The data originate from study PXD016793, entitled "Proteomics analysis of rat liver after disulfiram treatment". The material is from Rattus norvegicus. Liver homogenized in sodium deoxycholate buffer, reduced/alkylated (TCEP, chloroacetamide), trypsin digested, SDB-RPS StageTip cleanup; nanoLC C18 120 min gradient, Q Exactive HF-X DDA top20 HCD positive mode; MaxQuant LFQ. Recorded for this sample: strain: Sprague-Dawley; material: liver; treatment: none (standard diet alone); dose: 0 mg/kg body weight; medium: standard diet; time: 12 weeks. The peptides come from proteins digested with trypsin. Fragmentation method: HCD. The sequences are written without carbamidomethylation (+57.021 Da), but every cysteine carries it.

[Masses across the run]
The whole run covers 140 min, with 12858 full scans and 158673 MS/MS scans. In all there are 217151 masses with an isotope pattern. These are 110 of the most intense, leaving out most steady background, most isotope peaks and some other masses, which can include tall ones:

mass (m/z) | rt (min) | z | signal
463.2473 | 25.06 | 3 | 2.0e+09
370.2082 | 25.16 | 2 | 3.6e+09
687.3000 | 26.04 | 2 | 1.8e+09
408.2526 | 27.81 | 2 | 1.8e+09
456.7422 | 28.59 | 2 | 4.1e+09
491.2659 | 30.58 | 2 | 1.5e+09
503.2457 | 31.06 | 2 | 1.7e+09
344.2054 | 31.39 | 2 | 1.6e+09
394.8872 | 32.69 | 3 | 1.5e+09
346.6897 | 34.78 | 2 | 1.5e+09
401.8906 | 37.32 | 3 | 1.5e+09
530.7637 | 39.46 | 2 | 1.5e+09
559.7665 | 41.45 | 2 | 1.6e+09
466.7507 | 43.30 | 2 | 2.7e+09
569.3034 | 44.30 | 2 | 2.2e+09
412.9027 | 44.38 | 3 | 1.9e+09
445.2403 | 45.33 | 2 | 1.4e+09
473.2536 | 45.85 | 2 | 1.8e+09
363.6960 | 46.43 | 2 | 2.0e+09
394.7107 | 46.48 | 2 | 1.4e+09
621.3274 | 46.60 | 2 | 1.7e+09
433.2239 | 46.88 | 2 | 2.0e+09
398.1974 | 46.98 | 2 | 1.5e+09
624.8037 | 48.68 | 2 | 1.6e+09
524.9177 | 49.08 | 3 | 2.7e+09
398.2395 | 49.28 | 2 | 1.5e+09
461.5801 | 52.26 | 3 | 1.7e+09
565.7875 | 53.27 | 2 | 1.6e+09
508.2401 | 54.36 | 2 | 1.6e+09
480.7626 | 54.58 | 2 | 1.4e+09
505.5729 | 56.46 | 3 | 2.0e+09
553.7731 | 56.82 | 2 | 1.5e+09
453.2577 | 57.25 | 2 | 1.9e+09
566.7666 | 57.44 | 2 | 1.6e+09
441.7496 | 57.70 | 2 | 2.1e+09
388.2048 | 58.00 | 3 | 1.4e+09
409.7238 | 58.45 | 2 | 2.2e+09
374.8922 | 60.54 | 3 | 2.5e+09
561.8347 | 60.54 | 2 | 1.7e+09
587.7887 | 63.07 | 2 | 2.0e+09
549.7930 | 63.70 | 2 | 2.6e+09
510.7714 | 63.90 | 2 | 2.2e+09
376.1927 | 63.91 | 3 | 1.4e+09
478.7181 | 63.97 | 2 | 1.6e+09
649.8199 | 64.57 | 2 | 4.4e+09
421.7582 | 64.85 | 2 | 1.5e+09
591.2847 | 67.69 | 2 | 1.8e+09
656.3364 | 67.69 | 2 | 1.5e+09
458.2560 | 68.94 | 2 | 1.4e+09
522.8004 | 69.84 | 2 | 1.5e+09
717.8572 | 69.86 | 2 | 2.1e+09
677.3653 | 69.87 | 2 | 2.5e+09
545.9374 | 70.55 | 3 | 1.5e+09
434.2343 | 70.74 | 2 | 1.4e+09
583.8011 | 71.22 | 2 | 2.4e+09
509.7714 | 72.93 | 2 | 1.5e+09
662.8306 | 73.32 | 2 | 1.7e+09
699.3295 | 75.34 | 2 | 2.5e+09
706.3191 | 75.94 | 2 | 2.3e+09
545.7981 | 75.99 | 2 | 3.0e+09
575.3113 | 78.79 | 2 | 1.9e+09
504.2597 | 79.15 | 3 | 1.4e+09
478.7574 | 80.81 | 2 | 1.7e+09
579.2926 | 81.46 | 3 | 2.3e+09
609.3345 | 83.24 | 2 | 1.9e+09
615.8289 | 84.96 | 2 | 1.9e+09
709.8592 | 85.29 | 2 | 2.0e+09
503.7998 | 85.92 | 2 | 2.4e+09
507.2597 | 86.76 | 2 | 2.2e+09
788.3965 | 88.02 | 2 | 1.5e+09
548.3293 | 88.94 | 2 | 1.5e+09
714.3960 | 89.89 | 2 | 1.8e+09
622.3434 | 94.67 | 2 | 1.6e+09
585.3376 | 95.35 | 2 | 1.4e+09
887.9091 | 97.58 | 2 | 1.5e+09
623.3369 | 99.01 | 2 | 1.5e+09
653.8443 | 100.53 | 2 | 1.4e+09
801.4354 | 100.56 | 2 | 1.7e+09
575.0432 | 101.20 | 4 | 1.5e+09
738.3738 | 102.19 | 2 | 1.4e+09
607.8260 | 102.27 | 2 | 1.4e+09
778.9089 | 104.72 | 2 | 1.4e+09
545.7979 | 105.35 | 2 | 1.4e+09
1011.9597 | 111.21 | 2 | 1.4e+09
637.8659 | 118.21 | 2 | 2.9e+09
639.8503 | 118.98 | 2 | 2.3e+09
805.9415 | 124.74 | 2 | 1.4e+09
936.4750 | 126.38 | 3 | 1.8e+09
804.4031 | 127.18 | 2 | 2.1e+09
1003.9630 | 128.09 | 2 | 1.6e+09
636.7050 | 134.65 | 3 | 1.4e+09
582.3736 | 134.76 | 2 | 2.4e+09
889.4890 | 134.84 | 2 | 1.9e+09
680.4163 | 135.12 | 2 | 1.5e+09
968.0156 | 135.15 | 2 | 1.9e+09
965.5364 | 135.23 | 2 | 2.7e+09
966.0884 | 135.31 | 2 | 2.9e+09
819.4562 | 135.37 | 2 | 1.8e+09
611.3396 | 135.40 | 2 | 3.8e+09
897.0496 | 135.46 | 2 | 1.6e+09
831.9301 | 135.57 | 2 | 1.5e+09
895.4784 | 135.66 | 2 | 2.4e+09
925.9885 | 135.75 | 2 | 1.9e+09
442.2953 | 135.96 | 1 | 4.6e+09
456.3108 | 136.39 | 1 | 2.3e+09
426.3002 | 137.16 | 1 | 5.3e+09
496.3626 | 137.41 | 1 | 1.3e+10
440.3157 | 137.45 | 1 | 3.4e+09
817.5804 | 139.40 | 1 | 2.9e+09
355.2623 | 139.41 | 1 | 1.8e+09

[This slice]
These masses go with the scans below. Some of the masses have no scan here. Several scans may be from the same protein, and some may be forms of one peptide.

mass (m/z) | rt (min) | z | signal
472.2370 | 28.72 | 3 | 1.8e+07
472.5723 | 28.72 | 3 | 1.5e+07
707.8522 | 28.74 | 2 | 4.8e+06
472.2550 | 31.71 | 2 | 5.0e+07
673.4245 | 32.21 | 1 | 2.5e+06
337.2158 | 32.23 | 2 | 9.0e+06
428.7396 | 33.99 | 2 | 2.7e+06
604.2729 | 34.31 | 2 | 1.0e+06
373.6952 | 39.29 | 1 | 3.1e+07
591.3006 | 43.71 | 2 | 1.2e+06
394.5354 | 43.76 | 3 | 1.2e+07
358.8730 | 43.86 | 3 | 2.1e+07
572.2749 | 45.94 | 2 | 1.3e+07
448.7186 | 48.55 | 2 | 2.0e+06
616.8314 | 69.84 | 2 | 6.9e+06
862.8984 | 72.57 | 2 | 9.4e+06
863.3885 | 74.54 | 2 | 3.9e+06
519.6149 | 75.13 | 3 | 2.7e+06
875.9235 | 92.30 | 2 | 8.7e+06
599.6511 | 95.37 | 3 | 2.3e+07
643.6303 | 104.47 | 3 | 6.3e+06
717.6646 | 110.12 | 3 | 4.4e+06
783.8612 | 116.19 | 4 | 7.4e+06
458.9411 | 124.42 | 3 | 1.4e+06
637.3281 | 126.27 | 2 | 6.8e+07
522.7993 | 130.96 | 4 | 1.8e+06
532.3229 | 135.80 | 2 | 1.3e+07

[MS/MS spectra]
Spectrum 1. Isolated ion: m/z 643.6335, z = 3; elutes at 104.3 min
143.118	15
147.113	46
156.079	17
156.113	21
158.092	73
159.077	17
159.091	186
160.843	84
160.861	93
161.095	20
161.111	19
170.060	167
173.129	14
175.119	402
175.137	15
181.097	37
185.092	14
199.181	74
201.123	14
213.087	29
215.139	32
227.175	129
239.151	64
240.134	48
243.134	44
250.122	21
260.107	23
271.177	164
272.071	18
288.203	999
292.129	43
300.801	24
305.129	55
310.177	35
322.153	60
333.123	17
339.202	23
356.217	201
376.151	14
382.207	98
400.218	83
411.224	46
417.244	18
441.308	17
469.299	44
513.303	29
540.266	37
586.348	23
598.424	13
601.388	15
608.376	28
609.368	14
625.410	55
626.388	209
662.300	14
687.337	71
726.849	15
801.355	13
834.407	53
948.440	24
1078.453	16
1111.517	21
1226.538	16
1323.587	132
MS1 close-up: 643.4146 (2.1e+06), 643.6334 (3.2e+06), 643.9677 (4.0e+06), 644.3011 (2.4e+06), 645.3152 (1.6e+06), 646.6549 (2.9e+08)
Peak identities: y1+ = 147.113, Imm-W = 159.091, y2+ = 310.177, a2+ = 322.153, y3+ = 411.224, y4+ = 540.266, y10++ = 662.300, y5+ = 687.337, b6-NH3+ = 801.355, y6+ = 834.407, y7+ = 948.440, b8-NH3+ = 1078.453, y8+ = 1111.517, y9+ = 1226.538, y10+ = 1323.587
Matches:
1. WYQKPDYNFFETYK | 0.99
Source protein: Beta-galactoside alpha-2,6-sialyltransferase 1 (St6gal1, P13721)

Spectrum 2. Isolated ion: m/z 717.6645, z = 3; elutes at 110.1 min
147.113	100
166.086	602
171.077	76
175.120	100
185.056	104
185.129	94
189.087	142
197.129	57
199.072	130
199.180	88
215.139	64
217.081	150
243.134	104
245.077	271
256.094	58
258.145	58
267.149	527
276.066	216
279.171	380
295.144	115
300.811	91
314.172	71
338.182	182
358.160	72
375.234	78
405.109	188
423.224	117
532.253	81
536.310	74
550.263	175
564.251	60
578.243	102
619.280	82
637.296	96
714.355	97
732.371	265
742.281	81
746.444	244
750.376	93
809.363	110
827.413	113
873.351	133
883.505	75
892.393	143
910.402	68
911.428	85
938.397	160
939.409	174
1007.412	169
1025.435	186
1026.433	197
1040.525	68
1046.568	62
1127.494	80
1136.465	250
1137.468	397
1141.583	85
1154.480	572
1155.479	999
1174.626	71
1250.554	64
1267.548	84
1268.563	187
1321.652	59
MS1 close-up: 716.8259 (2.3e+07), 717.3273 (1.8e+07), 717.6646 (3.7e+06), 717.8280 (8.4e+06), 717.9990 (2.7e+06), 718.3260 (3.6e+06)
Peak identities: y1+ = 147.113, y2-H2O+ = 258.145, a2+ = 267.149, b2+ = 295.144, y3+ = 423.224, y4+ = 536.310, y16+++ = 619.280, y6+ = 746.444, y7+ = 883.505, y8+ = 1046.568, y10+ = 1174.626, y11+ = 1321.652
Matches:
1. FFDSACTM[+15.9949]GAYHPLLFEK at M+1 | 0.98
Source protein: Beta-galactoside alpha-2,6-sialyltransferase 1 (St6gal1, P13721)

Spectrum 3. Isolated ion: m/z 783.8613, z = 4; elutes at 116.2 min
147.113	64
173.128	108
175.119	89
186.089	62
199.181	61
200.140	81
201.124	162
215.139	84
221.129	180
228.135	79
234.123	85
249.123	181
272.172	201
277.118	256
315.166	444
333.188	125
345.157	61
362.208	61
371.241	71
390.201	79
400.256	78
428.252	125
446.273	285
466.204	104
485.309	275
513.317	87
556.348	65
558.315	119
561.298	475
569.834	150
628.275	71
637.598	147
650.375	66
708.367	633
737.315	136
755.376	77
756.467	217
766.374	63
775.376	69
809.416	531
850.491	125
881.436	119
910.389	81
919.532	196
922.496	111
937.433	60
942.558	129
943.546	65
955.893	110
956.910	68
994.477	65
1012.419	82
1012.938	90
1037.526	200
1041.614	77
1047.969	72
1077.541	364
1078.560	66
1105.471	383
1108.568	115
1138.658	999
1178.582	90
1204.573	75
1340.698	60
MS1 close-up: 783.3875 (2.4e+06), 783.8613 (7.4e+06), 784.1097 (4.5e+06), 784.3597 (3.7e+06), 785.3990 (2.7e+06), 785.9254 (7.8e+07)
Peak identities: y1+ = 175.119, GEK internal = 315.166, y3+ = 333.188, CIA internal = 345.157, LTF internal = 362.208, y4+ = 446.273, y5+ = 561.298, b15+++ = 637.598, y6+ = 708.367, b18+++ = 737.315, y14-H2O++ = 775.376, y7+ = 809.416, y8+ = 922.496, b15++ = 955.893, y9+ = 1037.526, b18++ = 1105.471, y10+ = 1108.568
Matches:
1. RGEKEEYFECVHGECIADLTFDITGR at M+1 | 0.90
Source protein: Transducin beta-like protein 2 (Tbl2, A6J0E6)

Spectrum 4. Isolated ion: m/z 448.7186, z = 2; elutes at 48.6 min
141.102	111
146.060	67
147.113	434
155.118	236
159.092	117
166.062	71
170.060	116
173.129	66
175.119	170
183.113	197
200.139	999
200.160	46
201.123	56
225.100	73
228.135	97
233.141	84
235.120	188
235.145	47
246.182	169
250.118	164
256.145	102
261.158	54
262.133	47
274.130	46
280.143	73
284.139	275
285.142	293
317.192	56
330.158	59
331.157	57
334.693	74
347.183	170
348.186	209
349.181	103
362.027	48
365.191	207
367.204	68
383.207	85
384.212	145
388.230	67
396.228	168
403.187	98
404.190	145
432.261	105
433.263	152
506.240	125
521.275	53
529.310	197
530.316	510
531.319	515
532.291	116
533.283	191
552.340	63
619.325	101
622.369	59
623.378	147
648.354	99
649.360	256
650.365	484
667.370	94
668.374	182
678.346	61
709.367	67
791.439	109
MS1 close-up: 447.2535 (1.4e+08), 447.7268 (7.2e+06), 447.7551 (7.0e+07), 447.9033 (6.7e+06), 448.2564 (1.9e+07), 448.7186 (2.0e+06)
Peak identities: y1+ = 147.113, a2+ = 250.118, y2+ = 261.158, y4+ = 506.240, y5+ = 619.325
Matches:
1. NYLNMNK | 0.90
Source protein: Beta-galactoside alpha-2,6-sialyltransferase 1 (St6gal1, P13721)

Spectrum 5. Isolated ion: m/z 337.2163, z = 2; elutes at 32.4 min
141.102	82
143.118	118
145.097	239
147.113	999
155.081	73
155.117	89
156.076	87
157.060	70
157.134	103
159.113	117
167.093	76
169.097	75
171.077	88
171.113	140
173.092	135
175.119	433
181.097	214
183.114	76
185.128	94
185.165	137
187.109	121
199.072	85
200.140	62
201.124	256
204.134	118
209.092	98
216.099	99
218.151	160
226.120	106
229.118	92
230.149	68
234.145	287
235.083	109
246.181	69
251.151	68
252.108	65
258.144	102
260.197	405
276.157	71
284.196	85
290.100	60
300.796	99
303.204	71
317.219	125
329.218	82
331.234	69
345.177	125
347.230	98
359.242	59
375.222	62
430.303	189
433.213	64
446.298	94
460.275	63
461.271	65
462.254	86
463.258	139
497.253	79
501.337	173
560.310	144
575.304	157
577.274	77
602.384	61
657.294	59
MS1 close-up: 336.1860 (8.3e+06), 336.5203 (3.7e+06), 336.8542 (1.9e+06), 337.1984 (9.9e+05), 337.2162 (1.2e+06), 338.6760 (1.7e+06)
Peak identities: a2+ = 145.097, y1+ = 147.113, b2-H2O+ = 155.081, b2+ = 173.092, y2-H2O+ = 200.140, y2-NH3+ = 201.124, y2+ = 218.151, b3-H2O+ = 226.120, AVL internal = 284.196, y3+ = 331.234, y4+ = 430.303, y5+ = 501.337, y6+ = 602.384
Matches:
1. ATAVLAK | 0.95
Source protein: Ubiquitin conjugating enzyme E2 V1 (Ube2v1l1, A0ABK0LZ33)

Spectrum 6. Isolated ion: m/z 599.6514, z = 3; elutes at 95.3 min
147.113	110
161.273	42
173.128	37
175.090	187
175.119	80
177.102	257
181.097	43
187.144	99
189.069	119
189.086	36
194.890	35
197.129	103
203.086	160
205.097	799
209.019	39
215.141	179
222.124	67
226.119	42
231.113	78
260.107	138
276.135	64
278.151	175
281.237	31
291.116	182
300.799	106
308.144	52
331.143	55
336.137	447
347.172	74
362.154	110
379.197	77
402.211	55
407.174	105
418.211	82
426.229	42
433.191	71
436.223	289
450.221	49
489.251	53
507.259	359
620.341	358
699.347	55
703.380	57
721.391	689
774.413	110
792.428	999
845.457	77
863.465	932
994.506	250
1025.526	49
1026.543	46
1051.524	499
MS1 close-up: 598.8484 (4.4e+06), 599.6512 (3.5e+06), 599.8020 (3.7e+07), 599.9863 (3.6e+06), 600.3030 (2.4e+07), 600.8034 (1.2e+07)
Peak identities: y1+ = 147.113, a2+ = 177.102, b2+ = 205.097, y2+ = 278.151, y4-H2O+ = 418.211, y4+ = 436.223, y9++ = 489.251, y5+ = 507.259, y8-H2O+ = 845.457, y8+ = 863.465
Matches:
1. FGVLYTHNKEVASAMK at M+2 | 0.60
Source protein: 1-aminocyclopropane-1-carboxylate synthase-like (Accs, F1LXH1), if the peptide is right

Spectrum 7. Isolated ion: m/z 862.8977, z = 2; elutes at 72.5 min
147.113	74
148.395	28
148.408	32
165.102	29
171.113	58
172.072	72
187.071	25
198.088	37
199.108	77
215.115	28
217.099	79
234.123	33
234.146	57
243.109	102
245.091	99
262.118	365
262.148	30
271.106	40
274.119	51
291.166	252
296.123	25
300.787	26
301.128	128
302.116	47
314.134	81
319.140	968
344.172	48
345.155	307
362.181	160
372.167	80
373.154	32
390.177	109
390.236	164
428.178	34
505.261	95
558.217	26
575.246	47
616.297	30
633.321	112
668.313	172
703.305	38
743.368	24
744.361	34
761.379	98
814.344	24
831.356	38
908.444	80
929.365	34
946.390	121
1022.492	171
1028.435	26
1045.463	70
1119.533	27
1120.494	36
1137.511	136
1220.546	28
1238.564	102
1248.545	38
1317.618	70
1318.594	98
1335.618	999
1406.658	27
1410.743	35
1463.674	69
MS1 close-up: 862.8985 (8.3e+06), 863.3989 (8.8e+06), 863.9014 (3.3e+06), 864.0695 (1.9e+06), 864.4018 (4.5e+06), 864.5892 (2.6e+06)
Peak identities: y1+ = 147.113, PT-CO internal = 171.113, NG internal = 172.072, PT internal = 199.108, a2+ = 234.123, y2+ = 234.146, NGA internal = 243.109, b2-NH3+ = 245.091, b2+ = 262.118, y3+ = 291.166, PTD-H2O internal = 296.123, b3-H2O+ = 301.128, b3-NH3+ = 302.116, PTD internal = 314.134, b3+ = 319.140, a4+ = 362.181, b4-H2O+ = 372.167, b4-NH3+ = 373.154, b4+ = 390.177, y4+ = 390.236, PTDN internal = 428.178, y5+ = 505.261, PTDNF internal = 575.246, y6-NH3+ = 616.297, y6+ = 633.321, y12++ = 668.313, b7+ = 703.305, y7-H2O+ = 743.368, y7+ = 761.379, y8+ = 908.444, y9+ = 1022.492, y10-NH3+ = 1120.494, y10+ = 1137.511, y11+ = 1238.564, y12-H2O+ = 1317.618, y12-NH3+ = 1318.594, y12+ = 1335.618, y13+ = 1406.658, y14+ = 1463.674
Matches:
1. FNGAPTDNFQQDVGSK | 0.99
Source protein: Beta-galactoside alpha-2,6-sialyltransferase 1 (St6gal1, P13721)

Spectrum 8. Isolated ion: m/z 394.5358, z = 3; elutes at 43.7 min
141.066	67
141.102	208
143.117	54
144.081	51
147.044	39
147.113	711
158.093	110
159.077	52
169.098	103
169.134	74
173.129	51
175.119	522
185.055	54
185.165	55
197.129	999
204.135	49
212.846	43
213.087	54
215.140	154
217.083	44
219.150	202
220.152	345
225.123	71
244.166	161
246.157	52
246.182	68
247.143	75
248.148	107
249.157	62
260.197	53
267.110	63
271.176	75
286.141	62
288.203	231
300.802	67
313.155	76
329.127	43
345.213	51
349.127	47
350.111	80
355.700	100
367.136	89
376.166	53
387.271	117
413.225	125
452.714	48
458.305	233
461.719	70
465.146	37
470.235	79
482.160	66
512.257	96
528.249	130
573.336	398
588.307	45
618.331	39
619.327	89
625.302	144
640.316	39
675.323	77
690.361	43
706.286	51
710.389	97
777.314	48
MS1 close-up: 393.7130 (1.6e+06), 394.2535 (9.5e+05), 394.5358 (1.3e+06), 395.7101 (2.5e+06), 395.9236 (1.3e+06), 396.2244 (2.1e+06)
Peak identities: y1-NH3+ = 158.093, y1+ = 175.119, a2+ = 215.140, b2-H2O+ = 225.123, y2-NH3+ = 271.176, DAV internal = 286.141, y2+ = 288.203, y6++ = 355.700, DNH internal = 367.136, y3+ = 387.271, y4+ = 458.305, y8-NH3++ = 461.719, y8++ = 470.235, DNHD internal = 482.160, y5+ = 573.336, b6-H2O+ = 706.286, y6+ = 710.389, b7-H2O+ = 777.314
Matches:
1. EIDNHDAVLR | 0.99
Source protein: Beta-galactoside alpha-2,6-sialyltransferase 1 (St6gal1, P13721)

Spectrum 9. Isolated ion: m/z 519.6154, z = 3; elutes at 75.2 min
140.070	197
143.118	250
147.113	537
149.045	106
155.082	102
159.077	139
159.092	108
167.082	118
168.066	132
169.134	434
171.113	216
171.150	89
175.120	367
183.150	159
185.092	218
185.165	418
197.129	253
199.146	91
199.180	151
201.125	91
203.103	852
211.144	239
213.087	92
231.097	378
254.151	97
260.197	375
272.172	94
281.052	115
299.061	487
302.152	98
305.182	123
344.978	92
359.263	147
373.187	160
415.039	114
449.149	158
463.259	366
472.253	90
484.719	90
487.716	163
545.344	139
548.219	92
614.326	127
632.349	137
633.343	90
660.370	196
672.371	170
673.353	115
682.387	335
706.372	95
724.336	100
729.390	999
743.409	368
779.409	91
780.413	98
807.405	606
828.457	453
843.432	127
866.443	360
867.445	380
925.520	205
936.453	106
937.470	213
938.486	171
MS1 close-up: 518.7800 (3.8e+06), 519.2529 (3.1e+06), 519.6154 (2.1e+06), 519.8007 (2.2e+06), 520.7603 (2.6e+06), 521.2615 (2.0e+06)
Peak identities: y1+ = 147.113, a2+ = 185.165, y7+ = 706.372, y14++ = 729.390, y8+ = 843.432, b9+ = 938.486
Matches:
1. VITTDALHSLQSGSK | 0.90
Source protein: Membrane-associated guanylate kinase, WW and PDZ domain-containing protein 1 (Magi1, Q4L1J4)
Further peaks fit a co-eluting peptide: TEM[+15.9949]DWVLK (2+, m/z 519.25): b2+ = 231.097, y2+ = 260.197, y3+ = 359.263, y4+ = 545.344, y5+ = 660.370, y6+ = 807.405, y7+ = 936.453

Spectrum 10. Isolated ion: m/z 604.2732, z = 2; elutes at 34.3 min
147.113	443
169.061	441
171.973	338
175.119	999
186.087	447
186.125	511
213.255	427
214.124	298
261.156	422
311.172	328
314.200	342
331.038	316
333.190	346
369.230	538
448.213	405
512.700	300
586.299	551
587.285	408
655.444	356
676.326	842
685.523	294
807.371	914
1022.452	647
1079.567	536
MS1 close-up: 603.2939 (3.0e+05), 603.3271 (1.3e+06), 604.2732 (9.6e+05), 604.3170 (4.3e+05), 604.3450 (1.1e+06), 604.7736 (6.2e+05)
Peak identities: b2-NH3+ = 169.061, y1+ = 175.119, b2+ = 186.087, y3+ = 333.190, y4+ = 448.213, y6+ = 676.326, y7+ = 807.371, y9+ = 1022.452
Matches:
1. GQSQMVEDASR | 0.99
Source protein: 1-aminocyclopropane-1-carboxylate synthase-like (Accs, F1LXH1)

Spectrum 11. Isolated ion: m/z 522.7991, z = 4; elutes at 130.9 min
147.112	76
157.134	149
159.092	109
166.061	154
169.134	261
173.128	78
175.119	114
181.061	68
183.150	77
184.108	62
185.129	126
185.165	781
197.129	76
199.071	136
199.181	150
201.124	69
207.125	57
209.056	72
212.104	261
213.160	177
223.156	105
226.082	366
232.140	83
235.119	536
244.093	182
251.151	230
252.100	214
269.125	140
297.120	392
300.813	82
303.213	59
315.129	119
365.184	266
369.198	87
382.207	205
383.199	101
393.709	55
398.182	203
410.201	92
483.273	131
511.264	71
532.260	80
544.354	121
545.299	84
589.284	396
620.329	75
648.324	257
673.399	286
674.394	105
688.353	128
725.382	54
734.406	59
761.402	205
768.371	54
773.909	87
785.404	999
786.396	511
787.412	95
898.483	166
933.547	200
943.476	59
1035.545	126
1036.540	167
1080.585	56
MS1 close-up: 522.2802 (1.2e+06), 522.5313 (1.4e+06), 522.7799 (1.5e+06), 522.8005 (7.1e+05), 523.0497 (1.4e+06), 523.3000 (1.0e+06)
Peak identities: y1+ = 147.112, a2+ = 185.165, b2+ = 213.160, y2+ = 303.213, y4+ = 544.354, y5+ = 673.399, y7+ = 933.547, y8+ = 1080.585
Matches:
1. LVPHTVLTFM[+15.9949]FLEQLRK | 0.90
Source protein: Mitochondrial dicarboxylate carrier (Slc25a10, O89035)
Further peaks fit a co-eluting peptide: ENALLPNWLHLPVGYHGR (4+, m/z 522.28): y1+ = 175.119, y2+ = 232.140, b2+ = 244.093, b3+ = 315.129, y3+ = 369.198, y4+ = 532.260, y5+ = 589.284, y6+ = 688.353, y7+ = 785.404, y8+ = 898.483, y9+ = 1035.545

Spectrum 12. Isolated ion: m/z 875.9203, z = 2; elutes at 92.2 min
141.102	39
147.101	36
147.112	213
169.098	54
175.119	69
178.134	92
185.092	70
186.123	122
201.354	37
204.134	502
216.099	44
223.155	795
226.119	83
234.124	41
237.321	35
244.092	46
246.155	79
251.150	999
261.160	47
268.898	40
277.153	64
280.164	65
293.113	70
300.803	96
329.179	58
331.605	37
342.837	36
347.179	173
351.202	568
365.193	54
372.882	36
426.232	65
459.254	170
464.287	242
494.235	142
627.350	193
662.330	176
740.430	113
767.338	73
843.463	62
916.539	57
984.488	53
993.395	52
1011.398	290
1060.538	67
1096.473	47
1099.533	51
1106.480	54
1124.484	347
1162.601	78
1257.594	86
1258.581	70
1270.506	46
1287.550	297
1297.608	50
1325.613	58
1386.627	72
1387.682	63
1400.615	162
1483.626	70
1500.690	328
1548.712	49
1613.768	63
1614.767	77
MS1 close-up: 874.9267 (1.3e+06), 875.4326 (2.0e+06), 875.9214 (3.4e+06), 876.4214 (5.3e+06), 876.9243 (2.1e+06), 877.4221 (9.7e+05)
Peak identities: y1+ = 147.112, y2-H2O+ = 186.123, y2+ = 204.134, NE-CO internal = 216.099, a2+ = 223.155, NE internal = 244.092, b2+ = 251.150, LF internal = 261.160, IY internal = 277.153, b3-H2O+ = 347.179, y3+ = 351.202, b3+ = 365.193, y4+ = 464.287, b4+ = 494.235, y5+ = 627.350, y6+ = 740.430, b7+ = 767.338, b9-H2O+ = 993.395, b9+ = 1011.398, y9+ = 1099.533, b10-H2O+ = 1106.480, b10+ = 1124.484, y11+ = 1257.594, b11-NH3+ = 1270.506, b11+ = 1287.550, y12+ = 1386.627, b12+ = 1400.615, y13+ = 1500.690, y14+ = 1613.768, y14+ iso1 = 1614.767
Matches:
1. HLNEGTDEDIYLFGK | 0.99
Source protein: Beta-galactoside alpha-2,6-sialyltransferase 1 (St6gal1, P13721)

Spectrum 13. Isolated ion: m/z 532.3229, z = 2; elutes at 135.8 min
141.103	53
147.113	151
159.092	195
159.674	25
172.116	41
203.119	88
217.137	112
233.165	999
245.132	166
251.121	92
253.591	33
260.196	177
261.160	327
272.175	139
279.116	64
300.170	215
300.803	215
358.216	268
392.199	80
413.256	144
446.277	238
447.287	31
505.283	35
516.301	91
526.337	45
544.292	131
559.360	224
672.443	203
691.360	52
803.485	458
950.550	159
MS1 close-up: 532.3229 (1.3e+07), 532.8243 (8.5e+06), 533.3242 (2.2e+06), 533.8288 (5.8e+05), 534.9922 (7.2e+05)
Peak identities: y1+ = 147.113, Imm-W = 159.092, MI-CO internal = 217.137, a2+ = 233.165, MI internal = 245.132, FM-CO internal = 251.121, y2+ = 260.196, b2+ = 261.160, LW-CO internal = 272.175, FM internal = 279.116, LW internal = 300.170, MIL internal = 358.216, b3+ = 392.199, ILW internal = 413.256, y3+ = 446.277, b4+ = 505.283, ILWL internal = 526.337, MILW internal = 544.292, y4+ = 559.360, y5+ = 672.443, y6+ = 803.485, y7+ = 950.550
Matches:
1. LFMILWLK | 0.99
Source protein: Chloride intracellular channel protein 4 (Clic4, Q9Z0W7) (or a close relative)

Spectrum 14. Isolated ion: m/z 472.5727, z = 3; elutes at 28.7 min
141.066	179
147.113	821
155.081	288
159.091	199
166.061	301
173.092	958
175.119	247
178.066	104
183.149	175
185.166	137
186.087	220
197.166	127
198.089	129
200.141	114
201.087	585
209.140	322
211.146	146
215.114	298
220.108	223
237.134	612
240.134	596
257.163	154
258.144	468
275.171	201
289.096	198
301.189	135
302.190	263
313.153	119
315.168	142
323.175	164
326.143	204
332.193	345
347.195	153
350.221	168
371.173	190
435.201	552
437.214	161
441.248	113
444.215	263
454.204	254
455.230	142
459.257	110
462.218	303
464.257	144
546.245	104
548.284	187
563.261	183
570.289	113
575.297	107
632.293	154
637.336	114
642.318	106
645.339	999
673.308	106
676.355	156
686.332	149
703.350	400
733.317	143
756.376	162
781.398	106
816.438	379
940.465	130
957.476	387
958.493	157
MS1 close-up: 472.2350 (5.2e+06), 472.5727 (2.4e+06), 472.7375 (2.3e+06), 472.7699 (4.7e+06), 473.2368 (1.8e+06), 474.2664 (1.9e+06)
Peak identities: y1+ = 147.113, a2+ = 173.092, b2+ = 201.087, y2-H2O+ = 257.163, y2-NH3+ = 258.144, y2+ = 275.171, y5++ = 323.175, PIC internal = 371.173, y3+ = 435.201, KPSQ internal = 441.248, y4+ = 548.284, y5+ = 645.339, y6-NH3+ = 756.376, y8-NH3+ = 940.465, y8+ = 957.476
Matches:
1. AEEKPSQPICQK at M+1 | 0.99
Source protein: Transducin beta-like protein 2 (Tbl2, A6J0E6)

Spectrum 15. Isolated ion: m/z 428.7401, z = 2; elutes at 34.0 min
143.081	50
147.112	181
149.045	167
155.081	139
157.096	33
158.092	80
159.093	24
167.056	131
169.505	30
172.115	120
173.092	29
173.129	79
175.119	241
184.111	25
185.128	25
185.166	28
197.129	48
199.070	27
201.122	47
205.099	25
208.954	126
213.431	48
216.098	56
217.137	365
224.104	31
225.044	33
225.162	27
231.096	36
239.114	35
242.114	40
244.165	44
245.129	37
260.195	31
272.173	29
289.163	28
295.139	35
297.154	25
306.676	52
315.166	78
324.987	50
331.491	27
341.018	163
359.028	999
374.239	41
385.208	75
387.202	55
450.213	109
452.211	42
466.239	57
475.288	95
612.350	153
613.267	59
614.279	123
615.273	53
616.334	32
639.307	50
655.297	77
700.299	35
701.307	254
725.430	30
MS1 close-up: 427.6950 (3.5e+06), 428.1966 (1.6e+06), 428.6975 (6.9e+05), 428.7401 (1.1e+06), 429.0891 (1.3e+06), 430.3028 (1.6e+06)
Peak identities: y1+ = 147.112, a2+ = 217.137, b2+ = 245.129, y2+ = 260.195, y5++ = 306.676, y3+ = 374.239, y4+ = 475.288, y5+ = 612.350, y6+ = 725.430
Matches:
1. MIHTNLK | 0.99
Source protein: Beta-galactoside alpha-2,6-sialyltransferase 1 (St6gal1, P13721)

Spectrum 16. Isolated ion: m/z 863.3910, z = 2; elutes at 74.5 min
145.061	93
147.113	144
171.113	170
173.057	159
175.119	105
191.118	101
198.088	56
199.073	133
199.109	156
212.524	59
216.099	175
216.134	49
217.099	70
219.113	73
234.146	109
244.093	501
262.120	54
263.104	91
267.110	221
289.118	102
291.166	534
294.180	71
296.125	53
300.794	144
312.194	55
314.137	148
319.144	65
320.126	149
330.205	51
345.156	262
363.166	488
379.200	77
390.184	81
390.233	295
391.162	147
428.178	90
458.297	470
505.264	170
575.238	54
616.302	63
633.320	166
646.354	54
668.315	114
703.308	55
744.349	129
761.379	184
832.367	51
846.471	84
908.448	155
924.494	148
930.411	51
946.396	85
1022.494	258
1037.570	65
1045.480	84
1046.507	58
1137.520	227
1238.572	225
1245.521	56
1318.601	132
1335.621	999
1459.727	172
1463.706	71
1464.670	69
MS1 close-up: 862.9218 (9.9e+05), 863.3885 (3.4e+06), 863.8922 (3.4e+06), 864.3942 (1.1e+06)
Relative to scan 7, the neutral mass is about 0.99 Da heavier. The peaks in common include scan 7's y6+, y7+, y8+, y9+, y10+, y11+, y12+ and y12++. Moved by the same mass: that scan's b2+ to 263.104, b3+ to 320.126, b4+ to 391.162.
Peak identities: GS internal = 145.061, y1+ = 147.113, PT-CO internal = 171.113, N[+0.9840]G internal = 173.057, PT internal = 199.109, QD-CO internal = 216.099, y2-H2O+ = 216.134, y2+ = 234.146, QD internal = 244.093, NF internal = 262.120, b2+ = 263.104, y3+ = 291.166, PTD-H2O internal = 296.125, PTD internal = 314.137, b3+ = 320.126, a4+ = 363.166, y4+ = 390.233, b4+ = 391.162, PTDN internal = 428.178, y5+ = 505.264, y6-NH3+ = 616.302, y6+ = 633.320, y12++ = 668.315, PTDNFQ internal = 703.308, y7-NH3+ = 744.349, y7+ = 761.379, y8+ = 908.448, y9+ = 1022.494, y10+ = 1137.520, y11+ = 1238.572, y12-NH3+ = 1318.601, y12+ = 1335.621
Matches:
1. FN[+0.9840]GAPTDNFQQDVGSK | 0.90
Source protein: Beta-galactoside alpha-2,6-sialyltransferase 1 (St6gal1, P13721)

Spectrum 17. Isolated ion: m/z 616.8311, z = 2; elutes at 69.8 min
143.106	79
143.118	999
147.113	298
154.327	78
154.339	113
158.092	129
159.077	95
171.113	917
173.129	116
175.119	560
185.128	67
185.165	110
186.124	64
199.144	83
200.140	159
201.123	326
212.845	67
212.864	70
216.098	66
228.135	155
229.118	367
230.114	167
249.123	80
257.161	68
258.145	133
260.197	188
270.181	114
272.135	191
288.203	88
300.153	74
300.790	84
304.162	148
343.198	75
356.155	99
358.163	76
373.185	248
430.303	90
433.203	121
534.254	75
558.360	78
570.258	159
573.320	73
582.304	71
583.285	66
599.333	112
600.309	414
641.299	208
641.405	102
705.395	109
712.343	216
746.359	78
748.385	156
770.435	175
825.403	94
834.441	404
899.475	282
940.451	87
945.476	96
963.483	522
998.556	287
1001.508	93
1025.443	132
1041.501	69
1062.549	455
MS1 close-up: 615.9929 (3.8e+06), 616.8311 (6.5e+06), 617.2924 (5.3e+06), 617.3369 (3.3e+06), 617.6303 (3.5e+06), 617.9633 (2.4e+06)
Peak identities: a2+ = 143.118, y1+ = 147.113, b2+ = 171.113, y2+ = 260.197, b3+ = 270.181, VEE internal = 358.163, y4+ = 430.303, y5+ = 558.360, y6+ = 705.395, y7-CH4SO+ = 770.435, y7+ = 834.441, y8-H2O+ = 945.476, y8+ = 963.483, y9-CH4SO+ = 998.556, y9+ = 1062.549
Matches:
1. AVVEEM[+15.9949]QGLLK | 0.99
Source protein: Transducin beta-like protein 2 (Tbl2, A6J0E6)
Further peaks fit a co-eluting peptide: KFEEFQTDLAAHEER (3+, m/z 617.30): y1+ = 175.119, y2+ = 304.162, y3+ = 433.203, b4+ = 534.254, y5+ = 641.299, y6+ = 712.343, y8+ = 940.451, y9+ = 1041.501

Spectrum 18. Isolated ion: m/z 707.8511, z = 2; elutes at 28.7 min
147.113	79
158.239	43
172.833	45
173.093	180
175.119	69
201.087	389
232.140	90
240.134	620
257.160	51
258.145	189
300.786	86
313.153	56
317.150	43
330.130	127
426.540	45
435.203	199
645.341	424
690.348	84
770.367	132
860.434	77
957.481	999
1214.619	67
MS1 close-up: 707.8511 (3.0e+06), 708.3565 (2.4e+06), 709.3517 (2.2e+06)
Peak identities: y1+ = 147.113, a2+ = 173.093, b2+ = 201.087, y2-H2O+ = 257.160, y2-NH3+ = 258.145, PSQ internal = 313.153, b3+ = 330.130, y3+ = 435.203, y5+ = 645.341, b7+ = 770.367, y7+ = 860.434, y8+ = 957.481, y10+ = 1214.619
Matches:
1. AEEKPSQPICQK | 0.99
Source protein: Transducin beta-like protein 2 (Tbl2, A6J0E6)

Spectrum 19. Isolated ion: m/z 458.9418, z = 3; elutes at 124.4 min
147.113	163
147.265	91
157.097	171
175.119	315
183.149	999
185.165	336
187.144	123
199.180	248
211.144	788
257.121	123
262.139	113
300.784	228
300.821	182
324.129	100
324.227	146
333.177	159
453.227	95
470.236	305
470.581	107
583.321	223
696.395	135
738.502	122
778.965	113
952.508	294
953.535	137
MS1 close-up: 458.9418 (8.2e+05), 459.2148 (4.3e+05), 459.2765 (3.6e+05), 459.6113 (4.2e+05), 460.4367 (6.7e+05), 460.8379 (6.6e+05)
Peak identities: no assignments
Matches: no peptide assigned

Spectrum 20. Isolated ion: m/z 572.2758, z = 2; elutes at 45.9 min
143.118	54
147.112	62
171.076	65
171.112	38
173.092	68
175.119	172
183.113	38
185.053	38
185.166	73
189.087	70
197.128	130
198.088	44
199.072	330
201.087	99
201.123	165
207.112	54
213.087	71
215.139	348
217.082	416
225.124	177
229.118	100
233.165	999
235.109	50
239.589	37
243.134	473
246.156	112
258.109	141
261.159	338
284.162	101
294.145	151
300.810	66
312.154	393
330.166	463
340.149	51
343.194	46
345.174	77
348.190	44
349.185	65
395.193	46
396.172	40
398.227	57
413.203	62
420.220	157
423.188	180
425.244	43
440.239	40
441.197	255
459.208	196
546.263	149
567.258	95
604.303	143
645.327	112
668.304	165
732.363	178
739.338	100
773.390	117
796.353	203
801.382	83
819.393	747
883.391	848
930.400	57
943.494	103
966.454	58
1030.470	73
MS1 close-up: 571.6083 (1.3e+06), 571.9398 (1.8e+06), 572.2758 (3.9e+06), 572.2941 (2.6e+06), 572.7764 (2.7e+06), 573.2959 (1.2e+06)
Peak identities: y1+ = 175.119, a2+ = 233.165, b2+ = 261.159, b3+ = 348.190, y3+ = 349.185, y4+ = 420.220, y5+ = 567.258, y6-CH4SO+ = 604.303, y6+ = 668.304, y8-CH4SO+ = 732.363, y7+ = 739.338, y8+ = 796.353, y9-CH4SO+ = 819.393, y9+ = 883.391, y10+ = 1030.470
Matches:
1. LFSGATM[+15.9949]ASSR | 0.99
Source protein: Mitochondrial dicarboxylate carrier (Slc25a10, O89035)

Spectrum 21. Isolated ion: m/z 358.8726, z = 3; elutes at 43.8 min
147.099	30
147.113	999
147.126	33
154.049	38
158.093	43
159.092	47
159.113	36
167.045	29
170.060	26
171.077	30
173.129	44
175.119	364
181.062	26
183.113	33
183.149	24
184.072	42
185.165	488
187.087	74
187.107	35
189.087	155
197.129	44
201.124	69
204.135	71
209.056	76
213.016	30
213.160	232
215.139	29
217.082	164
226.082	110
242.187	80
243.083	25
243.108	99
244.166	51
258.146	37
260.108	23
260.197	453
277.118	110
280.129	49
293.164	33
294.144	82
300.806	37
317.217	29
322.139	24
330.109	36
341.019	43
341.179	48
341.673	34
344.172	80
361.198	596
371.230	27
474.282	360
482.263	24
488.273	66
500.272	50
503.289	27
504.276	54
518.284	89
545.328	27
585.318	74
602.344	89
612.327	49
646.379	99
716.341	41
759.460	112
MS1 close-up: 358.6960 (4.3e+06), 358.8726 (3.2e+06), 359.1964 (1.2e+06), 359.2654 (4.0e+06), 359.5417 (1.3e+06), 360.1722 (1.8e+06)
Peak identities: y1+ = 147.113, a2+ = 159.113, b2+ = 187.107, y2-H2O+ = 242.187, y2+ = 260.197, y3-H2O+ = 371.230, y8++ = 488.273, y4-H2O+ = 500.272, y4+ = 518.284, y5+ = 646.379, y6+ = 759.460
Matches:
1. VSELKEELK | 0.95
Source protein: Heterogeneous nuclear ribonucleoprotein U (Hnrnpu, Q6IMY8)

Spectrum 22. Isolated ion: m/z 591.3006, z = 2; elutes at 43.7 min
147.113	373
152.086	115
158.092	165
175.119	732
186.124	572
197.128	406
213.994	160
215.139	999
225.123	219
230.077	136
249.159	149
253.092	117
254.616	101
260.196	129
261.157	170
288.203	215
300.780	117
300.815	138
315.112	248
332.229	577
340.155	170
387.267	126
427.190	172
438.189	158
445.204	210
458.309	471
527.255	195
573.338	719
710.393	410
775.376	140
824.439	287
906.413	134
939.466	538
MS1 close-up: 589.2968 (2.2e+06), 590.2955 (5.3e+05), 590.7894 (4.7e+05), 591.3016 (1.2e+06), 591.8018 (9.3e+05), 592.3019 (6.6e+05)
Same neutral mass as scan 8, at another charge and at about the same time. Shared peaks include scan 8's y1+, y2+, y4+, y5+ and y6+.
Peak identities: y1-NH3+ = 158.092, y1+ = 175.119, a2+ = 215.139, b2-H2O+ = 225.123, DN internal = 230.077, HD internal = 253.092, y2+ = 288.203, y4+ = 458.309, y5+ = 573.338, y6+ = 710.393, y7+ = 824.439, y8+ = 939.466
Matches:
1. EIDNHDAVLR | 0.99
Source protein: Beta-galactoside alpha-2,6-sialyltransferase 1 (St6gal1, P13721)

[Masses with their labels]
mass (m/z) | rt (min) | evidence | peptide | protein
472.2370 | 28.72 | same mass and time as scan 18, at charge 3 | AEEKPSQPICQK | Tbl2
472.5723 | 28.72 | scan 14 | AEEKPSQPICQK at M+1 | Tbl2
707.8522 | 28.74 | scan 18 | AEEKPSQPICQK | Tbl2
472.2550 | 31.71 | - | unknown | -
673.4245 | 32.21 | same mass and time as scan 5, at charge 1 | ATAVLAK | Ube2v1l1
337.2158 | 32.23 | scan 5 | ATAVLAK | Ube2v1l1
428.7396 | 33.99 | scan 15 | MIHTNLK | St6gal1
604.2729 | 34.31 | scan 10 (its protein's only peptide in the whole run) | GQSQMVEDASR | Accs (rests on one peptide)
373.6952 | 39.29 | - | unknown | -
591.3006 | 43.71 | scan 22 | EIDNHDAVLR | St6gal1
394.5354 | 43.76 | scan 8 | EIDNHDAVLR | St6gal1
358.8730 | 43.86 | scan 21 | VSELKEELK | Hnrnpu
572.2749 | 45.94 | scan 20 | LFSGATM[+15.9949]ASSR | Slc25a10
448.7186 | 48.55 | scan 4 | NYLNMNK | St6gal1
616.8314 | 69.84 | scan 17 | AVVEEM[+15.9949]QGLLK | Tbl2
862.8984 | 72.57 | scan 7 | FNGAPTDNFQQDVGSK | St6gal1
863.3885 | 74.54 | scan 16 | FN[+0.9840]GAPTDNFQQDVGSK | St6gal1
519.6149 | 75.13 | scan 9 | VITTDALHSLQSGSK | Magi1
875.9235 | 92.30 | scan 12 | HLNEGTDEDIYLFGK | St6gal1
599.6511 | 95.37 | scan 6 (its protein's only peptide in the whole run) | FGVLYTHNKEVASAMK at M+2 (uncertain) | Accs, if the peptide is right (rests on one peptide)
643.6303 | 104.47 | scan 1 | WYQKPDYNFFETYK | St6gal1
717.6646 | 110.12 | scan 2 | FFDSACTM[+15.9949]GAYHPLLFEK at M+1 | St6gal1
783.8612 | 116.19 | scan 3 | RGEKEEYFECVHGECIADLTFDITGR at M+1 | Tbl2
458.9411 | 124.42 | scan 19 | unknown | -
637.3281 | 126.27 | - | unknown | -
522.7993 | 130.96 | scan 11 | LVPHTVLTFM[+15.9949]FLEQLRK | Slc25a10
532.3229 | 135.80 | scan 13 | LFMILWLK | Clic4 (or a close relative)

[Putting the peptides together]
- Scans 1, 2, 4, 7, 8, 12, 15, 16 and 22: 7 peptides of Beta-galactoside alpha-2,6-sialyltransferase 1 (St6gal1, P13721). These scans cover residues 1-7, 112-118, 198-223, 266-279, 356-373 and 378-392 of its 403 residues.
- Scans 3, 14, 17 and 18: 3 peptides of Transducin beta-like protein 2 (Tbl2, A6J0E6). These scans cover residues 34-45, 356-381 and 402-412 of its 442 residues.
- Scans 11 and 20: 2 peptides of Mitochondrial dicarboxylate carrier (Slc25a10, O89035). These scans cover residues 159-169 and 262-278 of its 286 residues.